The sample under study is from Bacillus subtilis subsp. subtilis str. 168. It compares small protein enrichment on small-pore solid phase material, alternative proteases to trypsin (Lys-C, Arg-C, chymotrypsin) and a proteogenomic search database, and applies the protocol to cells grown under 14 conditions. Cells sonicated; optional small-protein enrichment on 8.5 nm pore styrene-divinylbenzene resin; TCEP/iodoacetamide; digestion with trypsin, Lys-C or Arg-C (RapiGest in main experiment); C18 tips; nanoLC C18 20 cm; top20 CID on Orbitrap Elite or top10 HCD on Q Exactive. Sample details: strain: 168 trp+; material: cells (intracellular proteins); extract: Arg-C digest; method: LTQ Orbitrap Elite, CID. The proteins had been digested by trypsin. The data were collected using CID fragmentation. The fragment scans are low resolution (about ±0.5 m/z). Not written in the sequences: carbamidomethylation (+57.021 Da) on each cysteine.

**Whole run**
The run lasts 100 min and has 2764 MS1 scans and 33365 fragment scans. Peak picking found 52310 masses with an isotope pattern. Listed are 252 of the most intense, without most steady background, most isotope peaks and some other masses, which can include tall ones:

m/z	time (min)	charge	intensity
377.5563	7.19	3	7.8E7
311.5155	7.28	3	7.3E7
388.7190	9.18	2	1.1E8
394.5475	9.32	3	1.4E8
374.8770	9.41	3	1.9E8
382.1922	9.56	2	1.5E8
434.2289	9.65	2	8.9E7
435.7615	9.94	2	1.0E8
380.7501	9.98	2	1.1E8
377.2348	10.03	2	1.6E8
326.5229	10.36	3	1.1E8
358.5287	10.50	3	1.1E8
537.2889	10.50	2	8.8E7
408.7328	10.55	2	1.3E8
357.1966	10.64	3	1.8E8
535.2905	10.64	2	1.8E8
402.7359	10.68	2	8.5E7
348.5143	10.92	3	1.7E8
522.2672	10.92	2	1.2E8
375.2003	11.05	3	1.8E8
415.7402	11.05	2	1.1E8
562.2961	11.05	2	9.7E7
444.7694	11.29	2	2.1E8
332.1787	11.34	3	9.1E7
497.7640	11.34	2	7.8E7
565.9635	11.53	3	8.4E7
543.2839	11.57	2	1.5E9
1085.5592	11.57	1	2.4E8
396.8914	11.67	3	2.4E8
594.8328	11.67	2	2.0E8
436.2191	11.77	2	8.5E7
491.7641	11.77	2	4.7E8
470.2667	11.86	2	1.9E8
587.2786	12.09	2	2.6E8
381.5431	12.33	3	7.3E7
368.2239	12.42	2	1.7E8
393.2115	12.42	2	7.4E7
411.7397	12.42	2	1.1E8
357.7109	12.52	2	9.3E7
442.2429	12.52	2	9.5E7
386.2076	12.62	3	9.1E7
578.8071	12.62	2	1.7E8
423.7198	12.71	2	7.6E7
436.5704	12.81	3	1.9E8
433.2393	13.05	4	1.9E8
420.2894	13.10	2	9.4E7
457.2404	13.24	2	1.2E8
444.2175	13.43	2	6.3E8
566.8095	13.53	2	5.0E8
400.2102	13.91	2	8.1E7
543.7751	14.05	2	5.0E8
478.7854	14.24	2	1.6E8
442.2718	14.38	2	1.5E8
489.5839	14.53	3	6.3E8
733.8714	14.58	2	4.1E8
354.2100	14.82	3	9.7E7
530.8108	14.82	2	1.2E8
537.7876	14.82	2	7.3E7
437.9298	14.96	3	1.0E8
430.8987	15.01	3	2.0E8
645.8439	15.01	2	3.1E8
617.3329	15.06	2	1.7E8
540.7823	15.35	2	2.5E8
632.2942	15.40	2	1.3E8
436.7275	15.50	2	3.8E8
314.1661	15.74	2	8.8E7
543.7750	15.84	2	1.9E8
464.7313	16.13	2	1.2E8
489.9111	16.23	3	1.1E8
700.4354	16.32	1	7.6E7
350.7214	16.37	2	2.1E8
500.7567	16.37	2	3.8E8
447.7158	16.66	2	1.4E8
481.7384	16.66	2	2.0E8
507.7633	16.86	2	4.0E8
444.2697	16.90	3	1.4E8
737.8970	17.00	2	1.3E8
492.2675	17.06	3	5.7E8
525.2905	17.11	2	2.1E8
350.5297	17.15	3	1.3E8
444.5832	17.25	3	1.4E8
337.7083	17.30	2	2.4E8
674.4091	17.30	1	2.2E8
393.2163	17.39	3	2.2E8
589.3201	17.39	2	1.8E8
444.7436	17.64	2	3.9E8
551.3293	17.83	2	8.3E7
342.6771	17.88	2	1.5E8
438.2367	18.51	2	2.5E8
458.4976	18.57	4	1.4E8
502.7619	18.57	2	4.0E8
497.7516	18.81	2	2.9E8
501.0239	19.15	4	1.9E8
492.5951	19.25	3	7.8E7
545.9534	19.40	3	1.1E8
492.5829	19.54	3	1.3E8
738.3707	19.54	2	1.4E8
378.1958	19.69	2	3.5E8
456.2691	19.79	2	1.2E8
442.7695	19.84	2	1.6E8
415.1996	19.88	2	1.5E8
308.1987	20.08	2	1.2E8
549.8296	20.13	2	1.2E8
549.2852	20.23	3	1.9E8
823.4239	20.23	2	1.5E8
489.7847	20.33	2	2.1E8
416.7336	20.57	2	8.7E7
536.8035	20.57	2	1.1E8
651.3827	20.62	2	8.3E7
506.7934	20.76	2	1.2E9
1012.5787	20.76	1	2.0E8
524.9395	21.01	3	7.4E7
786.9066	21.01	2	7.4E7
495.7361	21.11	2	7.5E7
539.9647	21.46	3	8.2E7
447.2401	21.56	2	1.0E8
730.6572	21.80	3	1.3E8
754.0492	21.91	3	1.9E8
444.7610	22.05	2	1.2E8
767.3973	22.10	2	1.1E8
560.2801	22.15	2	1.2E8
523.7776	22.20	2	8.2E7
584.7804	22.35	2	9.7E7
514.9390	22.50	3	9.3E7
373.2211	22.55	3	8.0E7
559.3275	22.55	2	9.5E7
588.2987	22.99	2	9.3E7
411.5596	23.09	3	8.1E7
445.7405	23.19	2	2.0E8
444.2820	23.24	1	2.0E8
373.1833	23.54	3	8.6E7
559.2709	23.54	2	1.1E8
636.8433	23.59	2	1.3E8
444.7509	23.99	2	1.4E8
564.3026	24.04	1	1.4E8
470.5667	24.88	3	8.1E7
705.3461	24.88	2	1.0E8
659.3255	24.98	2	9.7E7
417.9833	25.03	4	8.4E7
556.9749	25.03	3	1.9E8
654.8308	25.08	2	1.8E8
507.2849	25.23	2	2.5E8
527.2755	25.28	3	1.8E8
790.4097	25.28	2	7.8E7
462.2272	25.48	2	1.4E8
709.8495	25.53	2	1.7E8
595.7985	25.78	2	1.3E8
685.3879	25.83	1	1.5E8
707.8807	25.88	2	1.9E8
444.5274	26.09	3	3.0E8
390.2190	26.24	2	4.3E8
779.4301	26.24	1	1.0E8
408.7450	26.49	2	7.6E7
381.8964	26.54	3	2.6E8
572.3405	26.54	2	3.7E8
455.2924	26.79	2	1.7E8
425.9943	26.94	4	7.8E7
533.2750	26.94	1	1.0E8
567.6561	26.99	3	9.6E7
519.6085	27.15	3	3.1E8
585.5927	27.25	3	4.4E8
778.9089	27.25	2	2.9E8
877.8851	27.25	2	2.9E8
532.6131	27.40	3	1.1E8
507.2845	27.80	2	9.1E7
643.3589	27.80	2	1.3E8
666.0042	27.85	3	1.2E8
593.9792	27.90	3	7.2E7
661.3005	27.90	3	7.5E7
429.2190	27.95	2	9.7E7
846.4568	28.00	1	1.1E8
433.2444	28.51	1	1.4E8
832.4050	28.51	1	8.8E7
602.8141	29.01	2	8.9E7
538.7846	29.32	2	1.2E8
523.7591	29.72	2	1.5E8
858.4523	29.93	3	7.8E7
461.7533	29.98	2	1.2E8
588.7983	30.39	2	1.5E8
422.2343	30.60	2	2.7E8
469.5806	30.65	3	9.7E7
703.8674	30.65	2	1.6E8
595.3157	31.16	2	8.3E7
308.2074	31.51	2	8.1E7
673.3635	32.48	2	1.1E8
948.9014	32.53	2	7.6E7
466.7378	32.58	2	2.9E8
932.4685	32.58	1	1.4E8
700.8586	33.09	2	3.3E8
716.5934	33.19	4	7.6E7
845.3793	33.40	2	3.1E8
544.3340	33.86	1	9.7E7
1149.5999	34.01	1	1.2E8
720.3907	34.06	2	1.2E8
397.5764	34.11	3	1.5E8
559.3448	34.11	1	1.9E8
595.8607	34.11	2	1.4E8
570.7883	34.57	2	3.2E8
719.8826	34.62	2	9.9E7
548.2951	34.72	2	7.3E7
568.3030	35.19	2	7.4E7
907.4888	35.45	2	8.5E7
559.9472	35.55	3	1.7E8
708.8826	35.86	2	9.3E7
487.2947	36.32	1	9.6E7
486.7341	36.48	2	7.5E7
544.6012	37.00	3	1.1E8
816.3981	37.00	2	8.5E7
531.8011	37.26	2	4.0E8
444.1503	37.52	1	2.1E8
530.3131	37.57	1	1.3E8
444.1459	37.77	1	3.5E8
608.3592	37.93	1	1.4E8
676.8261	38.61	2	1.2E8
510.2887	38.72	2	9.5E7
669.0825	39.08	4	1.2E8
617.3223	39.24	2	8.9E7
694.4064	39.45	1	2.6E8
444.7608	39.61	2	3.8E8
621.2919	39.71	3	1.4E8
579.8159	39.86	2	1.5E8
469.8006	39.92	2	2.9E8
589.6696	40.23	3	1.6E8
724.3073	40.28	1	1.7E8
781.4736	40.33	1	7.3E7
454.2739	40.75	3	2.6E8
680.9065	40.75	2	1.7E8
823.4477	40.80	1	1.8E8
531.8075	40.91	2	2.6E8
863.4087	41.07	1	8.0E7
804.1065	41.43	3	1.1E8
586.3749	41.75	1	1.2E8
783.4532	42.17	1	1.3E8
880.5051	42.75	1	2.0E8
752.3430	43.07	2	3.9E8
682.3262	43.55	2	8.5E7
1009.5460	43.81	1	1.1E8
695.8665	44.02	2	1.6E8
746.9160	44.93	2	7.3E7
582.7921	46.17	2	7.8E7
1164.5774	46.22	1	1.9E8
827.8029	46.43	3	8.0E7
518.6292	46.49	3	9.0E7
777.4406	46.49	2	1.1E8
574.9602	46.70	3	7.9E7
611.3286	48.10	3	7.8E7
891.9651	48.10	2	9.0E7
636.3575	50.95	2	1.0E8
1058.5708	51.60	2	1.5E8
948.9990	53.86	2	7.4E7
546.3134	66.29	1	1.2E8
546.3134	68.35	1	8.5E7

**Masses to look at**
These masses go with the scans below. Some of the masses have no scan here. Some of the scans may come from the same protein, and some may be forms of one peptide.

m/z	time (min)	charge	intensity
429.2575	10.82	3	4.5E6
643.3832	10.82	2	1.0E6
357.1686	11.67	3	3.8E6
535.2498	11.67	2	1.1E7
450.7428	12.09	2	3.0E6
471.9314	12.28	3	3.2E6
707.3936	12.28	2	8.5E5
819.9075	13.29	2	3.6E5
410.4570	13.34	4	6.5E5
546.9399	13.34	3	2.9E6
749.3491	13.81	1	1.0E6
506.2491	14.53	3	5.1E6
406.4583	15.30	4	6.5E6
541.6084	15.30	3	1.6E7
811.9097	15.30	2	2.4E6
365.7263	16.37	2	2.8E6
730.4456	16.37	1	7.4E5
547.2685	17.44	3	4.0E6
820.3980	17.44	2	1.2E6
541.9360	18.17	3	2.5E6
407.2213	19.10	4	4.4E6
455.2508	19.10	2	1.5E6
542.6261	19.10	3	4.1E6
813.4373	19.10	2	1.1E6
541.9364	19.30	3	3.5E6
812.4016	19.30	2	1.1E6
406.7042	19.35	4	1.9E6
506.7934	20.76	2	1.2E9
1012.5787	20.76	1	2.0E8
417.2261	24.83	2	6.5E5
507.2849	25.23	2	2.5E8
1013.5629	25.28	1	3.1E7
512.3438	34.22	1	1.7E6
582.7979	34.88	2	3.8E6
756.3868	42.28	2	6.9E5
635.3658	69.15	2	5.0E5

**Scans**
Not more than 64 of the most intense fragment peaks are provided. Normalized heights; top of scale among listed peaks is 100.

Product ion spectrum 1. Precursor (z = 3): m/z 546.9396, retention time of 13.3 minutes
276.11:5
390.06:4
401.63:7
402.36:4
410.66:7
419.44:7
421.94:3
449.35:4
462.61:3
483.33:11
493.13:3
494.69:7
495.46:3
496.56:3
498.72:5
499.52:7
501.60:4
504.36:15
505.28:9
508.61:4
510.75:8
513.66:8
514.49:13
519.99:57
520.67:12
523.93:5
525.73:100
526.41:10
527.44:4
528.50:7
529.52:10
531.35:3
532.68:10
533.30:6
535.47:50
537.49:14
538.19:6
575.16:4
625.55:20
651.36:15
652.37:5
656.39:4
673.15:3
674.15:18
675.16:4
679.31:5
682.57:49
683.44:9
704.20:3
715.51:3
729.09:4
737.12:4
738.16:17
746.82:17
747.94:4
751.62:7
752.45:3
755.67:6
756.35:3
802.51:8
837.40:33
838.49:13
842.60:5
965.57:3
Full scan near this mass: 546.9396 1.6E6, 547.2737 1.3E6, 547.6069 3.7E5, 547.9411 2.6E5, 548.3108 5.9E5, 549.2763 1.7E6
Possible identities:
1. M(ox)QNGKVKWFNNEK (high, 99%)
From: Cold shock protein CspD (cspD, P51777)
Annotated peaks: 504.36 [y4+], 651.36 [y5+], 837.40 [y6+], 419.44 [y6++], 965.57 [y7+], 483.33 [y7++], 532.68 [y8++], 802.51 [b7+], 656.39 [b6-H2O+], 625.55 [y10++ or b10++], 682.57 [y11++ or b11++], 746.82 [b12++ or y12++], 652.37 [y5+ iso1], 838.49 [y6+ iso1]

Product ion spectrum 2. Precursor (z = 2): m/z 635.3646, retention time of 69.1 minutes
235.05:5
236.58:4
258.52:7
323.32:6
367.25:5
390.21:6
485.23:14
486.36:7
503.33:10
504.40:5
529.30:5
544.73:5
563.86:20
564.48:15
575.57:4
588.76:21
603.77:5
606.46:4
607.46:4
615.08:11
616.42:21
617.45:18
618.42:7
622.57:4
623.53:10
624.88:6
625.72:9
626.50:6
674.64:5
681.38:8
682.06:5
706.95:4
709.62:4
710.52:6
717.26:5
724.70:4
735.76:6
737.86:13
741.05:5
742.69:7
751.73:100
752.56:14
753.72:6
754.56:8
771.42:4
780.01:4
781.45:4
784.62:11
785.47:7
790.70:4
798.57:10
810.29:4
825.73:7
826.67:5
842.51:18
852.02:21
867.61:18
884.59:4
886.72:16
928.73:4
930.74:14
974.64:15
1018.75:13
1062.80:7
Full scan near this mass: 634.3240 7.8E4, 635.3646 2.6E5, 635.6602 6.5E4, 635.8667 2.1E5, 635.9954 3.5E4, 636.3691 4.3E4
Possible identities: no confident match

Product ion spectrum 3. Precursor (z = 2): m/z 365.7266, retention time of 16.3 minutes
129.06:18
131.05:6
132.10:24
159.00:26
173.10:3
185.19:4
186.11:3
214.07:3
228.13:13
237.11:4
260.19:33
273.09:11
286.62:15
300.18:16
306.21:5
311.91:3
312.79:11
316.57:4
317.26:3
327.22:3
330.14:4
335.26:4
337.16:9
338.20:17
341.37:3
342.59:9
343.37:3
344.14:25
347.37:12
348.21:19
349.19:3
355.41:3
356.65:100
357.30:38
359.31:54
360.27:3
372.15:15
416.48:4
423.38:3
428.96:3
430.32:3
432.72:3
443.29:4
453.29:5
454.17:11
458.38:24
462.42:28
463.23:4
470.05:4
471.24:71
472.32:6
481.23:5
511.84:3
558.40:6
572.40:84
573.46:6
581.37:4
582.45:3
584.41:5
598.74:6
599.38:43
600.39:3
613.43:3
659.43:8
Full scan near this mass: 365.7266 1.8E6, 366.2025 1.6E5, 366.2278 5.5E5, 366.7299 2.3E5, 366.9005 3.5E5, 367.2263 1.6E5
Possible identities:
1. ASNVVKL (high, 99%)
From: Cold shock protein CspD (cspD, P51777)
Annotated peaks: 132.10 [y1+], 260.19 [y2+], 359.31 [y3+], 458.38 [y4+], 572.40 [y5+], 286.62 [y5++], 659.43 [y6+], 159.00 [b2+], 273.09 [b3+], 372.15 [b4+], 471.24 [b5+], 599.38 [b6+], 300.18 [b6++], 453.29 [b5-H2O+], 454.17 [b5-NH3+], 581.37 [b6-H2O+], 131.05 [a2+], 344.14 [a4+], 443.29 [a5+], 356.65 [p-H2O++], 360.27 [y3+ iso1], 472.32 [b5+ iso1], 573.46 [y5+ iso1], 600.39 [b6+ iso1]

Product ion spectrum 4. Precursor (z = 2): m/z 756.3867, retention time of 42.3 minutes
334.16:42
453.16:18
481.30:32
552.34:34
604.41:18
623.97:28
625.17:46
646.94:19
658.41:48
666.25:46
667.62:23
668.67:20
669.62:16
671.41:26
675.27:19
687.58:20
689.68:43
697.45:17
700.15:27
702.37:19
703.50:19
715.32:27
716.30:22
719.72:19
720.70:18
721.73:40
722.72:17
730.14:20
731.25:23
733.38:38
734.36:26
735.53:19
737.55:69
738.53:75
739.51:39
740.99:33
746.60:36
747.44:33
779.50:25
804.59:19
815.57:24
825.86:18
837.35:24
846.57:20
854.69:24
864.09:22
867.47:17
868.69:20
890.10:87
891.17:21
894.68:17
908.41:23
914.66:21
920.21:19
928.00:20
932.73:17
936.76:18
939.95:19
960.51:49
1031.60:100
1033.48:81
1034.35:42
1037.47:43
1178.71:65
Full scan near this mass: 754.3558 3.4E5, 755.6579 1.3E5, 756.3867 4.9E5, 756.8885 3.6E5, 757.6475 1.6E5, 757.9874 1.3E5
Possible identities:
1. (+26)-IGHFANIEETLNK (medium, 75%)
2. something unlisted (very low, 25%)
From: Septum site-determining protein DivIVA (divIVA, P71021), if the peptide is right
Annotated peaks: 604.41 [y5+], 733.38 [y6+], 846.57 [y7+], 960.51 [y8+], 1031.60 [y9+], 1178.71 [y10+], 658.41 [y11++], 334.16 [b3+], 481.30 [b4+], 552.34 [b5+], 666.25 [b6+], 779.50 [b7+], 908.41 [b8+], 1037.47 [b9+]

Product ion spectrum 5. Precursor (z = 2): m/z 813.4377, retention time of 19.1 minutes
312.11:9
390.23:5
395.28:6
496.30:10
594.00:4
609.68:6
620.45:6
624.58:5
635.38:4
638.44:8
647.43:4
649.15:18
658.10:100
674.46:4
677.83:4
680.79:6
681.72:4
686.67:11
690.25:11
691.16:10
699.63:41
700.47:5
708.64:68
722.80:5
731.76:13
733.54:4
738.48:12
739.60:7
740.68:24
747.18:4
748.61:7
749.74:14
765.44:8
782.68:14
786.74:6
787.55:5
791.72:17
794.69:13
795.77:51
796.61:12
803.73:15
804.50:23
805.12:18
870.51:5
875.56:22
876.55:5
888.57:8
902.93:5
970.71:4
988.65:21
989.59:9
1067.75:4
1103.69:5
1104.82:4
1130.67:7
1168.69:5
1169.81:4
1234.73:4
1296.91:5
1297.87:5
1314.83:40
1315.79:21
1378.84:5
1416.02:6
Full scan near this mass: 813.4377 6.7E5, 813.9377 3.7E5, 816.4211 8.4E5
Possible identities:
1. PLTPNDIHNKTFTK (high, 99%)
From: Septum site-determining protein DivIVA (divIVA, P71021)
Annotated peaks: 395.28 [y3+], 496.30 [y4+], 624.58 [y5+], 738.48 [y6+], 875.56 [y7+], 988.65 [y8+], 1103.69 [y9+], 1314.83 [y11+], 658.10 [y11++], 708.64 [y12++], 312.11 [b3+], 638.44 [b6+], 888.57 [b8+], 1130.67 [b10+], 1378.84 [b12+], 740.68 [b13++], 970.71 [y8-H2O+], 649.15 [y11-H2O++], 699.63 [y12-H2O++], 620.45 [b6-H2O+], 733.54 [b7-H2O+], 870.51 [b8-H2O+], 804.50 [p-H2O++], 739.60 [y6+ iso1], 876.55 [y7+ iso1], 989.59 [y8+ iso1], 1104.82 [y9+ iso1], 1315.79 [y11+ iso1]

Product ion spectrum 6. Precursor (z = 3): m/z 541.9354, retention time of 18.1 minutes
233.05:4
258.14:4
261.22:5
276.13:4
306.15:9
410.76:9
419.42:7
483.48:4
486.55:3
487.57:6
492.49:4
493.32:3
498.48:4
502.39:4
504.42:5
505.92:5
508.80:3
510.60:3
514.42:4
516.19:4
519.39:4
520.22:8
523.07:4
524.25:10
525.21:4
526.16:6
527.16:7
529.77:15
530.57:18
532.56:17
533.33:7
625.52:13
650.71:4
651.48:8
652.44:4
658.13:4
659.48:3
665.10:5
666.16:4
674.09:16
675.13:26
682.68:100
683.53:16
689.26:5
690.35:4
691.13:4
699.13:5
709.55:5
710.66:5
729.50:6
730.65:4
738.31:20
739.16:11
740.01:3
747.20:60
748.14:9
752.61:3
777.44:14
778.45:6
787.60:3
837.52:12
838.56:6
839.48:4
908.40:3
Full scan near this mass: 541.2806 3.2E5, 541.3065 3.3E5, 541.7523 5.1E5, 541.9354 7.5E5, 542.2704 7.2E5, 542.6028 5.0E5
Possible identities:
1. MQ(deam)NGKVKWFNNEK (low, 55%)
2. MQN(deam)GKVKWFNNEK (low, 40%)
From: Cold shock protein CspD (cspD, P51777)
Annotated peaks under the best match: 276.13 [y2+], 651.48 [y5+], 837.52 [y6+], 625.52 [y10++], 682.68 [y11++], 747.20 [y12++], 261.22 [b2+], 675.13 [b11++], 233.05 [a2+], 524.25 [y8-NH3++ or y8-H2O++], 652.44 [y5+ iso1], 838.56 [y6+ iso1]

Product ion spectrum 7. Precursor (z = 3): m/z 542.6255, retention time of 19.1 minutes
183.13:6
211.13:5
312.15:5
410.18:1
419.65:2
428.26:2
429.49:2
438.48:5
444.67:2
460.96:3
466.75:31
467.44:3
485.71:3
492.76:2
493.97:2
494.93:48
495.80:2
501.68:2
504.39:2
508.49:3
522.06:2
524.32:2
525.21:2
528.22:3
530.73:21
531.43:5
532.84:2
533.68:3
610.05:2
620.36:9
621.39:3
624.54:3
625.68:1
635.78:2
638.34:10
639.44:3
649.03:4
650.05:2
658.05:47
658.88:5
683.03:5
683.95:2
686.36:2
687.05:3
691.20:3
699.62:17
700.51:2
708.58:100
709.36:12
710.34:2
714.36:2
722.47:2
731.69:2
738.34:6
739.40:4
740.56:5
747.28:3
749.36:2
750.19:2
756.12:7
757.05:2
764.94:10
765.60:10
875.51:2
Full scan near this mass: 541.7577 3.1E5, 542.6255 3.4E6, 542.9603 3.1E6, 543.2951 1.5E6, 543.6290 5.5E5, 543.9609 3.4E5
Same neutral mass as scan 5, at another charge and at about the same time. The peaks in common include scan 5's b3+, b6+, b13++, y5+, y6+, y11++ and y12++.
Possible identities:
1. PLTPNDIHNKTFTK (high, 99%)
From: Septum site-determining protein DivIVA (divIVA, P71021)
Annotated peaks: 624.54 [y5+], 738.34 [y6+], 494.93 [y8++], 658.05 [y11++], 708.58 [y12++], 764.94 [y13++], 211.13 [b2+], 312.15 [b3+], 638.34 [b6+], 740.56 [b13++], 699.62 [y12-H2O++], 466.75 [y12-H2O+++], 620.36 [b6-H2O+], 183.13 [a2+], 621.39 [b6-H2O+ iso1], 639.44 [b6+ iso1], 739.40 [y6+ iso1]

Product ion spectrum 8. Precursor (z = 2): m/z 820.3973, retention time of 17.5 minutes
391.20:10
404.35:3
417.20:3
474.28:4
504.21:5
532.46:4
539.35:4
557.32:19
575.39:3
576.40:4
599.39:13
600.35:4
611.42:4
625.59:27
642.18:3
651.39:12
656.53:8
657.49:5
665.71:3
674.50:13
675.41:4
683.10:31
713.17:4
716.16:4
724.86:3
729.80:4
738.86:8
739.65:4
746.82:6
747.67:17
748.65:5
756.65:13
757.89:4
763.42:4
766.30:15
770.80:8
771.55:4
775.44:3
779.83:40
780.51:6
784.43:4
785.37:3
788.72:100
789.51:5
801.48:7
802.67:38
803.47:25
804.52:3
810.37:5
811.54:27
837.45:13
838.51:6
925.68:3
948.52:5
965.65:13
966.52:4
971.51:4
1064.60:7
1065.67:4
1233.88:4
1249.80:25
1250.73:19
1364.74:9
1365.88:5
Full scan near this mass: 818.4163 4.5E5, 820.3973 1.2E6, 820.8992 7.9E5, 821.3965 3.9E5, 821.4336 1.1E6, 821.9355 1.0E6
Compared with scan 1, this peptide measures about 0.98 Da heavier. The peaks in common include scan 1's y4+, y5+, y6+ and y7+.
Possible identities:
1. M(ox)QN(deam)GKVKWFNNEK (high, 98%)
From: Cold shock protein CspD (cspD, P51777)
Annotated peaks: 504.21 [y4+], 651.39 [y5+], 837.45 [y6+], 965.65 [y7+], 1064.60 [y8+], 1249.80 [y10+], 625.59 [y10++], 391.20 [b3+], 576.40 [b5+], 675.41 [b6+], 948.52 [y7-NH3+], 971.51 [b8-H2O+], 775.44 [a7+], 683.10 [y11++ or b11++], 1364.74 [y11+ or b11+], 811.54 [p-H2O++], 838.51 [y6+ iso1], 966.52 [y7+ iso1], 1065.67 [y8+ iso1]

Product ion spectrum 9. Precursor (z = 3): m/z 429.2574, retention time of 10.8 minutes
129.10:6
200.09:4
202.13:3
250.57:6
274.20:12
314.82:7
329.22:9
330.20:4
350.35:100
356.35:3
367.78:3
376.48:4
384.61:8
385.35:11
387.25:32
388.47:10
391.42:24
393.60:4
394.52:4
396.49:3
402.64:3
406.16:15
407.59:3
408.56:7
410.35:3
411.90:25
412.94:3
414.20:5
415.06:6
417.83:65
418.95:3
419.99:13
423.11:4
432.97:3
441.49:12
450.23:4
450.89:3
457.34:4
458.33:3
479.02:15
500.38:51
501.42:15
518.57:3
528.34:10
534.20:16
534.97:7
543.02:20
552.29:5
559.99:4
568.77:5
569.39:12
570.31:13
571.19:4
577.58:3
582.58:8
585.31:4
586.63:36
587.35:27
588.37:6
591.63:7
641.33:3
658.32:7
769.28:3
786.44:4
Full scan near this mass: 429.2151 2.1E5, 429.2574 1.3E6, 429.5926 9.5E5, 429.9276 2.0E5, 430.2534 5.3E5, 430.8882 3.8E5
Possible identities:
1. NSQKEAKLIVR (high, 99%)
From: Septum site-determining protein DivIVA (divIVA, P71021)
Annotated peaks: 274.20 [y2+], 387.25 [y3+], 500.38 [y4+], 314.82 [y5++], 350.35 [y6++], 479.02 [y8++], 543.02 [y9++], 586.63 [y10++], 391.42 [y10+++], 202.13 [b2+], 587.35 [b5+], 658.32 [b6+], 786.44 [b7+], 450.23 [b8++], 441.49 [b8-H2O++], 501.42 [y4+ iso1], 588.37 [b5+ iso1]

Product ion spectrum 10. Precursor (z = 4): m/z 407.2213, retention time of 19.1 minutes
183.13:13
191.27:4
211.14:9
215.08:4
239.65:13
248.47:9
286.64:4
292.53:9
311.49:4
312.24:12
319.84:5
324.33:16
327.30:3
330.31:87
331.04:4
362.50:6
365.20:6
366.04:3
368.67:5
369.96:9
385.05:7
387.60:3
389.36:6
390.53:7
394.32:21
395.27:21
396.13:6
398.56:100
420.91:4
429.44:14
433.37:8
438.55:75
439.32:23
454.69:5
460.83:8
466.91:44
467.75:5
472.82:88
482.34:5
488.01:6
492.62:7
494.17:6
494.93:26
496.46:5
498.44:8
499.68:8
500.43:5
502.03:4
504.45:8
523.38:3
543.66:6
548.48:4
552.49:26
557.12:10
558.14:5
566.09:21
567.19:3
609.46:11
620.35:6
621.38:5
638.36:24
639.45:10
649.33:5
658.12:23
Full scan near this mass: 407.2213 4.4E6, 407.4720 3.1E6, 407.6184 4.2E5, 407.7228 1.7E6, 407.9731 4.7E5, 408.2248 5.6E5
Same neutral mass as scan 7, at another charge and at about the same time. Recurring here: scan 7's b2+, b3+, b6+, y8++ and y11++.
Possible identities:
1. PLTPNDIHNKTFTK (high, 99%)
From: Septum site-determining protein DivIVA (divIVA, P71021)
Annotated peaks: 395.27 [y3+], 369.96 [y6++], 438.55 [y7++], 494.93 [y8++], 330.31 [y8+++], 552.49 [y9++], 609.46 [y10++], 658.12 [y11++], 472.82 [y12+++], 211.14 [b2+], 312.24 [b3+], 523.38 [b5+], 638.36 [b6+], 566.09 [b10++], 429.44 [y7-H2O++], 620.35 [b6-H2O+], 183.13 [a2+], 396.13 [y3+ iso1], 639.45 [b6+ iso1]

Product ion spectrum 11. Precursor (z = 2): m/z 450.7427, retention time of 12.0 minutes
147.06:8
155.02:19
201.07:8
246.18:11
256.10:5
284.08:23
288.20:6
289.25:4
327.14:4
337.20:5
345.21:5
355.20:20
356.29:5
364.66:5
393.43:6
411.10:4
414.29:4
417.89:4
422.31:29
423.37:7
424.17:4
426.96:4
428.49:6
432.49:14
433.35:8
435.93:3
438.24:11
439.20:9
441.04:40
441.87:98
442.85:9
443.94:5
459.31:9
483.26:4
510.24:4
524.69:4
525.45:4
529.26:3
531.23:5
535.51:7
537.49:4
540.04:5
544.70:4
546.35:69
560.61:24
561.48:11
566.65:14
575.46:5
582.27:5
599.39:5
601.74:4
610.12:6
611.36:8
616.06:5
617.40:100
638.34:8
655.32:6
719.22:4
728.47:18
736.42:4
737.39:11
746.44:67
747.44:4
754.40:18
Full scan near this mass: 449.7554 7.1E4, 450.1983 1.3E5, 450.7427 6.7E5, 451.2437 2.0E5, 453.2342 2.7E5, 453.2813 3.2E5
Possible identities:
1. GPQ(deam)ASNVVK (high, 99%)
From: Cold shock protein CspD (cspD, P51777)
Annotated peaks: 147.06 [y1+], 246.18 [y2+], 345.21 [y3+], 459.31 [y4+], 546.35 [y5+], 617.40 [y6+], 746.44 [y7+], 422.31 [y8++], 155.02 [b2+], 284.08 [b3+], 355.20 [b4+], 655.32 [b7+], 754.40 [b8+], 599.39 [y6-H2O+], 728.47 [y7-H2O+], 337.20 [b4-H2O+], 638.34 [b7-NH3+], 736.42 [b8-H2O+], 737.39 [b8-NH3+], 256.10 [a3+], 441.87 [p-H2O++], 356.29 [b4+ iso1], 747.44 [y7+ iso1]

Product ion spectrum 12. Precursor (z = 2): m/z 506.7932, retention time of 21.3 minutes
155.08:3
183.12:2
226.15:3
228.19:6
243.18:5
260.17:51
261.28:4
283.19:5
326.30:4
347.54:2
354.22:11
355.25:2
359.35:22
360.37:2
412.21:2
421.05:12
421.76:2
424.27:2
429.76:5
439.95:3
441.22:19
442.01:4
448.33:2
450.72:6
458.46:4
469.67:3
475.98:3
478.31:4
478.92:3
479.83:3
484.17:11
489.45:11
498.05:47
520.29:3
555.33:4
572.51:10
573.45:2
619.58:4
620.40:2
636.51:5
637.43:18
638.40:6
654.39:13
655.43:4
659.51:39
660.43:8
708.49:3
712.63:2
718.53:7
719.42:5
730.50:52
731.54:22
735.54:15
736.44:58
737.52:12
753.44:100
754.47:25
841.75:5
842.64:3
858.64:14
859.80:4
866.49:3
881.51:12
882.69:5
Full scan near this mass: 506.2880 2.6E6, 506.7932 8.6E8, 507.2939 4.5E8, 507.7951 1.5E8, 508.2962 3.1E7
Compared with scan 3, this peptide measures about 282.13 Da heavier. The peaks in common include scan 3's y2+, y3+, y4+, y5+ and y6+. Shifted by that mass: scan 3's b2+ to 441.22 (b5+ here), b3+ to 555.33 (b6+ here), b4+ to 654.39 (b7+ here), b5+ to 753.44 (b8+ here), b6+ to 881.51 (b9+ here).
Possible identities:
1. GPQASNVVKL (high, 99%)
From: Cold shock protein CspD (cspD, P51777)
Annotated peaks: 260.17 [y2+], 359.35 [y3+], 458.46 [y4+], 572.51 [y5+], 659.51 [y6+], 730.50 [y7+], 858.64 [y8+], 429.76 [y8++], 478.31 [y9++], 155.08 [b2+], 283.19 [b3+], 354.22 [b4+], 441.22 [b5+], 555.33 [b6+], 654.39 [b7+], 753.44 [b8+], 881.51 [b9+], 243.18 [y2-NH3+], 421.05 [y8-H2O++], 424.27 [b5-NH3+], 637.43 [b7-NH3+], 735.54 [b8-H2O+], 736.44 [b8-NH3+], 326.30 [a4+], 498.05 [p-H2O++], 355.25 [b4+ iso1], 360.37 [y3+ iso1], 573.45 [y5+ iso1], 638.40 [b7-NH3+ iso1], 655.43 [b7+ iso1], 660.43 [y6+ iso1], 731.54 [y7+ iso1], 737.52 [b8-NH3+ iso1], 754.47 [b8+ iso1], 859.80 [y8+ iso1], 882.69 [b9+ iso1]

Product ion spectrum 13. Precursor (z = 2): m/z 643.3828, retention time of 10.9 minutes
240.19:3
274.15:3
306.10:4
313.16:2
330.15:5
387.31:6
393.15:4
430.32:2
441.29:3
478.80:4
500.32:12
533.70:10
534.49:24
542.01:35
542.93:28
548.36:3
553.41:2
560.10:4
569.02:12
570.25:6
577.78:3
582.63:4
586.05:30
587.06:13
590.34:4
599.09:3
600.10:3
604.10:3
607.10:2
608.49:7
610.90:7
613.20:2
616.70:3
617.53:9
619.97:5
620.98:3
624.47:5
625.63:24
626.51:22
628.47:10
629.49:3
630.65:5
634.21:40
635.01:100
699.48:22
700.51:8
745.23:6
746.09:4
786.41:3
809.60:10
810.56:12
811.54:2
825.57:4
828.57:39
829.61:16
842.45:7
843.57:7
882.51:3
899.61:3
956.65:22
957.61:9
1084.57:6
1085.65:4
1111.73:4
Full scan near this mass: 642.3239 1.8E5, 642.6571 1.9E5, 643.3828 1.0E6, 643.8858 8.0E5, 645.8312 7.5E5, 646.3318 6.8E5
The same neutral mass as scan 9, at another charge and at about the same time. Shared peaks include that scan's b7+, y2+, y3+, y4+ and y8++.
Possible identities:
1. NSQKEAKLIVR (high, 99%)
From: Septum site-determining protein DivIVA (divIVA, P71021)
Annotated peaks: 274.15 [y2+], 387.31 [y3+], 500.32 [y4+], 628.47 [y5+], 699.48 [y6+], 828.57 [y7+], 956.65 [y8+], 478.80 [y8++], 330.15 [b3+], 786.41 [b7+], 899.61 [b8+], 1111.73 [b10+], 810.56 [y7-H2O+], 313.16 [b3-NH3+], 441.29 [b4-NH3+], 882.51 [b8-NH3+], 430.32 [a4+], 634.21 [p-H2O++], 629.49 [y5+ iso1], 700.51 [y6+ iso1], 829.61 [y7+ iso1], 957.61 [y8+ iso1]

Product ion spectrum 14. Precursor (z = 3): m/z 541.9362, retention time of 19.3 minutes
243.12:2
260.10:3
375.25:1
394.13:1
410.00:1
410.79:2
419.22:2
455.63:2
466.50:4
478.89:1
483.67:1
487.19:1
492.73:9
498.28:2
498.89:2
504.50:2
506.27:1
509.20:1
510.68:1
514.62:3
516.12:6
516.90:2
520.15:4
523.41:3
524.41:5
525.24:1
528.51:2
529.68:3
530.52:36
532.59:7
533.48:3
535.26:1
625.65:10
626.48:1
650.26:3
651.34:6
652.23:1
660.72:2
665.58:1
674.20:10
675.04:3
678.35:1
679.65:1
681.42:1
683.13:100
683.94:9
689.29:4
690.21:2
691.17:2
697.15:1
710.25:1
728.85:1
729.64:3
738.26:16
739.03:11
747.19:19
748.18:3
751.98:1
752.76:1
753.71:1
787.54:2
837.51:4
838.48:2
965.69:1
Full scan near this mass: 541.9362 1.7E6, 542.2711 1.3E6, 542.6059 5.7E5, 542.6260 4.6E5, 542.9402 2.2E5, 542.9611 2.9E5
Against scan 8, this peptide measures about 15.99 Da lighter. Shared peaks include scan 8's y5+, y6+ and y10++.
Possible identities:
1. MQN(deam)GKVKWFNNEK (high, 98%)
From: Cold shock protein CspD (cspD, P51777)
Annotated peaks: 651.34 [y5+], 837.51 [y6+], 625.65 [y10++], 683.13 [y11++], 747.19 [y12++], 260.10 [b2+], 738.26 [y12-H2O++ or y12-NH3++], 652.23 [y5+ iso1], 838.48 [y6+ iso1]

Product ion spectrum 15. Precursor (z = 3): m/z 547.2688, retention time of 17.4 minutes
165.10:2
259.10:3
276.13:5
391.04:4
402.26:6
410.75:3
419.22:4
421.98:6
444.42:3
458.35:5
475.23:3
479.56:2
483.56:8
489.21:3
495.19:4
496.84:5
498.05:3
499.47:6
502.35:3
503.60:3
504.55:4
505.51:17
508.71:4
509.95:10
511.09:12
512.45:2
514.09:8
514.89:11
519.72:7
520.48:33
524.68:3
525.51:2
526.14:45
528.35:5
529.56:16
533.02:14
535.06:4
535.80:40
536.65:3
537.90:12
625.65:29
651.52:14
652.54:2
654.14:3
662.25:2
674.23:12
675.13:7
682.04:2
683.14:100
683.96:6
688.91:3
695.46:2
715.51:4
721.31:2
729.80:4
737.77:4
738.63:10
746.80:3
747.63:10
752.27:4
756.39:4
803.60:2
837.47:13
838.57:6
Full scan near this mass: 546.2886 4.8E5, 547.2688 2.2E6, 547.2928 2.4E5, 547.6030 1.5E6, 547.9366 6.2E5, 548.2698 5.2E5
The same neutral mass as scan 8, in a different charge state and at about the same time. Shared peaks include that scan's y5+, y6+ and y10++.
Possible identities:
1. M(ox)QN(deam)GKVKWFNNEK (fairly high, 90%)
2. M(ox)Q(deam)NGKVKWFNNEK (very low, 5%)
From: Cold shock protein CspD (cspD, P51777)
Annotated peaks under the best match: 651.52 [y5+], 837.47 [y6+], 533.02 [y8++], 625.65 [y10++], 803.60 [b7+], 747.63 [b12++], 683.14 [y11++ or b11++], 738.63 [b12-H2O++ or y12-NH3++], 652.54 [y5+ iso1], 838.57 [y6+ iso1]

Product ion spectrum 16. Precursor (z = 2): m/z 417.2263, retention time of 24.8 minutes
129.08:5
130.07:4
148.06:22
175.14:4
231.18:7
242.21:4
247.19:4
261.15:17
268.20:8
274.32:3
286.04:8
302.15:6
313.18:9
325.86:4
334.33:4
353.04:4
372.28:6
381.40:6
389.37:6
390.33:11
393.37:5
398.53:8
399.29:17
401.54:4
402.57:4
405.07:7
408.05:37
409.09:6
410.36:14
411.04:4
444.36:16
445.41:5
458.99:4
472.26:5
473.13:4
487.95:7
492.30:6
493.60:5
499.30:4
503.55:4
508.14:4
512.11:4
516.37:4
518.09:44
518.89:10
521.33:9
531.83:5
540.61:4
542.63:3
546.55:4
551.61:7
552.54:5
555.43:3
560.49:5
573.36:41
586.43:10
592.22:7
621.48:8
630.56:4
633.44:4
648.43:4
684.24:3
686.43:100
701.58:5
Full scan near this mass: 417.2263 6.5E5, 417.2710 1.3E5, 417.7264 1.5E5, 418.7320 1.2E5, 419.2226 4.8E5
Possible identities:
1. KIAMEIE (high, 98%)
From: Septum site-determining protein DivIVA (divIVA, P71021)
Annotated peaks: 148.06 [y1+], 261.15 [y2+], 390.33 [y3+], 521.33 [y4+], 592.22 [y5+], 242.21 [b2+], 313.18 [b3+], 444.36 [b4+], 573.36 [b5+], 686.43 [b6+], 555.43 [b5-H2O+], 408.05 [p-H2O++], 445.41 [b4+ iso1]

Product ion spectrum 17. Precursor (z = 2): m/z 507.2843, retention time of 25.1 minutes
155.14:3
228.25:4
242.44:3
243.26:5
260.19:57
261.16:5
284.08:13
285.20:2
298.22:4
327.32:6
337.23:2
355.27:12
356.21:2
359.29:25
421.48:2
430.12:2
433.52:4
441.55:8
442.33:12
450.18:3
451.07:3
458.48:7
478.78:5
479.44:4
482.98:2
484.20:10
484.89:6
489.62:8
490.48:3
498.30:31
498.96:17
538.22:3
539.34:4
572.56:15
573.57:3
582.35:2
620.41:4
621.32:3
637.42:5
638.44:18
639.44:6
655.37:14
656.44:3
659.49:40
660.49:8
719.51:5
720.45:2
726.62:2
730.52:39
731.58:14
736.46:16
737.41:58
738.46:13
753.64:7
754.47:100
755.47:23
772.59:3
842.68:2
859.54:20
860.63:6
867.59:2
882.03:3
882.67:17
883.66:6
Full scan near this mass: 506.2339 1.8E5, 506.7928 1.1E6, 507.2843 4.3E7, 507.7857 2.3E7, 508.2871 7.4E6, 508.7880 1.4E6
Relative to scan 12, this peptide measures about 0.98 Da heavier. Shared peaks include that scan's b2+, y2+, y3+, y4+, y5+, y6+ and y7+.
Possible identities:
1. GPQ(deam)ASNVVKL (high, 99%)
From: Cold shock protein CspD (cspD, P51777)
Annotated peaks: 260.19 [y2+], 359.29 [y3+], 458.48 [y4+], 572.56 [y5+], 659.49 [y6+], 730.52 [y7+], 859.54 [y8+], 155.14 [b2+], 284.08 [b3+], 355.27 [b4+], 442.33 [b5+], 655.37 [b7+], 754.47 [b8+], 882.67 [b9+], 243.26 [y2-NH3+], 337.23 [b4-H2O+], 538.22 [b6-H2O+], 539.34 [b6-NH3+], 637.42 [b7-H2O+], 638.44 [b7-NH3+], 736.46 [b8-H2O+], 737.41 [b8-NH3+], 327.32 [a4+], 498.30 [p-H2O++], 356.21 [b4+ iso1], 573.57 [y5+ iso1], 639.44 [b7-NH3+ iso1], 656.44 [b7+ iso1], 660.49 [y6+ iso1], 731.58 [y7+ iso1], 738.46 [b8-NH3+ iso1], 755.47 [b8+ iso1], 860.63 [y8+ iso1], 883.66 [b9+ iso1]

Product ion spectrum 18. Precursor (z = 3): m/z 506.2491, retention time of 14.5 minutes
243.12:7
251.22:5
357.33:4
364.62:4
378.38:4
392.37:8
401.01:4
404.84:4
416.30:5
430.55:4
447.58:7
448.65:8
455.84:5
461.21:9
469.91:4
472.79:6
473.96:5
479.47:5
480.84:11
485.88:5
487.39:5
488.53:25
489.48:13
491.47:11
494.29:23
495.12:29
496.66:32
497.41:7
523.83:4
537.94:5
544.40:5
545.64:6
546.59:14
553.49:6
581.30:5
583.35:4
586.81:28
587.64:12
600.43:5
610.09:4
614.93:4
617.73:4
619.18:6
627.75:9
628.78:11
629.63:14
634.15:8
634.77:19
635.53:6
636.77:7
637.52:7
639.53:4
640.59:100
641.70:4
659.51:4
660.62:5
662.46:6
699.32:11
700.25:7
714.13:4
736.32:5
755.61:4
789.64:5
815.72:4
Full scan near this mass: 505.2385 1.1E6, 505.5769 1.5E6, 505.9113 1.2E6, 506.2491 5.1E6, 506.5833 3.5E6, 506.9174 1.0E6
Possible identities: no confident match

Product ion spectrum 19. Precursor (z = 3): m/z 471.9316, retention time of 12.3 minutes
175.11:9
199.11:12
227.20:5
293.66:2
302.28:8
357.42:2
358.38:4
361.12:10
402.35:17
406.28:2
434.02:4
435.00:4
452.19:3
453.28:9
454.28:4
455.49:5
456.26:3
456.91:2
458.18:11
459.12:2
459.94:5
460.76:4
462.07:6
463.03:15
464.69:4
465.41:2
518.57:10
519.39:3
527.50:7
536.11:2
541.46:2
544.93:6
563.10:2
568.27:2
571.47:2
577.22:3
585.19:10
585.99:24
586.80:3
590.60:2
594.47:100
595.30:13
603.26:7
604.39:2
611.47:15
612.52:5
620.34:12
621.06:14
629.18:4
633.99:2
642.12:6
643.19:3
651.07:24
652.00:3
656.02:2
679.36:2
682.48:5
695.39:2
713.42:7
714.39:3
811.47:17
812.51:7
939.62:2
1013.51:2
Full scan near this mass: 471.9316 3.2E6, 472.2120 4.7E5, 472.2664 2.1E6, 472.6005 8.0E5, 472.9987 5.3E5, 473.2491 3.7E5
Possible identities:
1. LIVREAEKNADR (high, 99%)
From: Septum site-determining protein DivIVA (divIVA, P71021)
Annotated peaks: 175.11 [y1+], 361.12 [y3+], 603.26 [y5+], 302.28 [y5++], 402.35 [y7++], 544.93 [y9++], 594.47 [y10++], 651.07 [y11++], 227.20 [b2+], 611.47 [b5+], 682.48 [b6+], 811.47 [b7+], 939.62 [b8+], 527.50 [b9++], 563.10 [b10++], 620.34 [b11++], 518.57 [b9-H2O++], 199.11 [a2+], 585.19 [y5-H2O+ or y10-H2O++], 604.39 [y5+ iso1], 612.52 [b5+ iso1], 812.51 [b7+ iso1]

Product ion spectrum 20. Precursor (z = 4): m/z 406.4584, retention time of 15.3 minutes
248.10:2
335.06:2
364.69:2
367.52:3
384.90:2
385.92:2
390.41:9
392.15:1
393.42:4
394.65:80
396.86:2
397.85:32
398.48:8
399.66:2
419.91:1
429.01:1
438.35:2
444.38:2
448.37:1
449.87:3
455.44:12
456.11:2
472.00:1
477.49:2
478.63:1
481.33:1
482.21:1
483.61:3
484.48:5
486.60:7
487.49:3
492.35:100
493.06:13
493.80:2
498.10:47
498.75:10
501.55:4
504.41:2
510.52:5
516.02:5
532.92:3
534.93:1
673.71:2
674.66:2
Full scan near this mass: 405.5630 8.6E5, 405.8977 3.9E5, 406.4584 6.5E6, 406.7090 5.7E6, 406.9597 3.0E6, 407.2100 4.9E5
Possible identities:
1. MQNGKVKWFNNEK (high, 99%)
From: Cold shock protein CspD (cspD, P51777)
Annotated peaks: 390.41 [y3+], 532.92 [y8++], 455.44 [y11+++], 498.10 [y12+++], 493.06 [b12+++]

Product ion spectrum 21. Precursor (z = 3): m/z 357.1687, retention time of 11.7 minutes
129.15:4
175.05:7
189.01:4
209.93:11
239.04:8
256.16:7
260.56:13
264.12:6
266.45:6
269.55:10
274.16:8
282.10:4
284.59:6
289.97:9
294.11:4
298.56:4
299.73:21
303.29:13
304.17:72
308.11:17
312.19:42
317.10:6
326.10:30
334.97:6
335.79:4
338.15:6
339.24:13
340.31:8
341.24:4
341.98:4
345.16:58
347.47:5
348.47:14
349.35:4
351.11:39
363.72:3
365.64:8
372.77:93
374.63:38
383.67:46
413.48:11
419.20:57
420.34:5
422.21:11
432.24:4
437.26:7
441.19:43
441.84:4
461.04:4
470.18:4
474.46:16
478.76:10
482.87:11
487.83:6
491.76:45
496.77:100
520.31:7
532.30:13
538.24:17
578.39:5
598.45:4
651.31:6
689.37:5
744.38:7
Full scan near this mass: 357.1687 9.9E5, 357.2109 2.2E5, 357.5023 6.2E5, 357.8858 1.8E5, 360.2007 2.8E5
Possible identities:
1. STHPDLDER (high, 99%)
From: Protease HtpX homolog (htpX, O31657)
Annotated peaks: 175.05 [y1+], 304.17 [y2+], 419.20 [y3+], 532.30 [y4+], 744.38 [y6+], 372.77 [y6++], 441.19 [y7++], 491.76 [y8++], 189.01 [b2+], 538.24 [b5+], 269.55 [b5++], 651.31 [b6+], 383.67 [b7++], 482.87 [y8-H2O++], 308.11 [b3-H2O+], 260.56 [b5-H2O++], 374.63 [b7-H2O++], 326.10 [b3+ or b6++], 351.11 [p-H2O+++], 420.34 [y3+ iso1]

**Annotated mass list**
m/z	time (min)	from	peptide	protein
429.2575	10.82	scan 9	NSQKEAKLIVR	divIVA
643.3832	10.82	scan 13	NSQKEAKLIVR	divIVA
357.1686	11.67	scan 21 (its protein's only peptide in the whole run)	STHPDLDER	htpX (rests on one peptide)
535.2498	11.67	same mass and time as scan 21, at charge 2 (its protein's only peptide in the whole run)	STHPDLDER	htpX (rests on one peptide)
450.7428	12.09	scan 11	GPQ(deam)ASNVVK	cspD
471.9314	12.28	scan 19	LIVREAEKNADR	divIVA
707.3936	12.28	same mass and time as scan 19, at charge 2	LIVREAEKNADR	divIVA
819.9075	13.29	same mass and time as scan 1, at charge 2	M(ox)QNGKVKWFNNEK	cspD
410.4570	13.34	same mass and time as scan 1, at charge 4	M(ox)QNGKVKWFNNEK	cspD
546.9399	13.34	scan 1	M(ox)QNGKVKWFNNEK	cspD
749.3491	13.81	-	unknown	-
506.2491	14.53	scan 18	unknown	-
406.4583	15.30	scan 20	MQNGKVKWFNNEK	cspD
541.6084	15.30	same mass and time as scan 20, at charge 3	MQNGKVKWFNNEK	cspD
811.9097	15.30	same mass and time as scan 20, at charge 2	MQNGKVKWFNNEK	cspD
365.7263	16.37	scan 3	ASNVVKL	cspD
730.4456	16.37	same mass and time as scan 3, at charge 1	ASNVVKL	cspD
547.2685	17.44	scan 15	M(ox)QN(deam)GKVKWFNNEK (site uncertain)	cspD
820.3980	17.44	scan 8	M(ox)QN(deam)GKVKWFNNEK	cspD
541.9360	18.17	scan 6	MQ(deam)NGKVKWFNNEK (site uncertain)	cspD
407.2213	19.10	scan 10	PLTPNDIHNKTFTK	divIVA
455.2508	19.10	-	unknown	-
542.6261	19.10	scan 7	PLTPNDIHNKTFTK	divIVA
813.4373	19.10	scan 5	PLTPNDIHNKTFTK	divIVA
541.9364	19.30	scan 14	MQN(deam)GKVKWFNNEK	cspD
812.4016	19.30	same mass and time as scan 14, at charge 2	MQN(deam)GKVKWFNNEK	cspD
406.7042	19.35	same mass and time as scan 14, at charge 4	MQN(deam)GKVKWFNNEK	cspD
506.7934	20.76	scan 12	GPQASNVVKL	cspD
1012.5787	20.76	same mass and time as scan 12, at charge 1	GPQASNVVKL	cspD
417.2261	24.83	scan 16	KIAMEIE	divIVA
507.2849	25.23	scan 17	GPQ(deam)ASNVVKL	cspD
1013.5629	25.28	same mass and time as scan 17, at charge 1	GPQ(deam)ASNVVKL	cspD
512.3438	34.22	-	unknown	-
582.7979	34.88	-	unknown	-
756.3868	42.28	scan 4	(+26)-IGHFANIEETLNK (uncertain)	divIVA, if the peptide is right
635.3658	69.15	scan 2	unknown	-

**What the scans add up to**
- Scans 1, 3, 6, 8, 11, 12, 14, 15, 17 and 20: 4 peptides of Cold shock protein CspD (cspD, P51777). These scans cover residues 1-13 and 57-66 of its 66 residues.
- Scans 5, 7, 9, 10, 13, 16 and 19: 4 peptides of Septum site-determining protein DivIVA (divIVA, P71021). These scans cover residues 2-15, 84-102 and 113-119 of its 164 residues. Scan 4 may belong here too.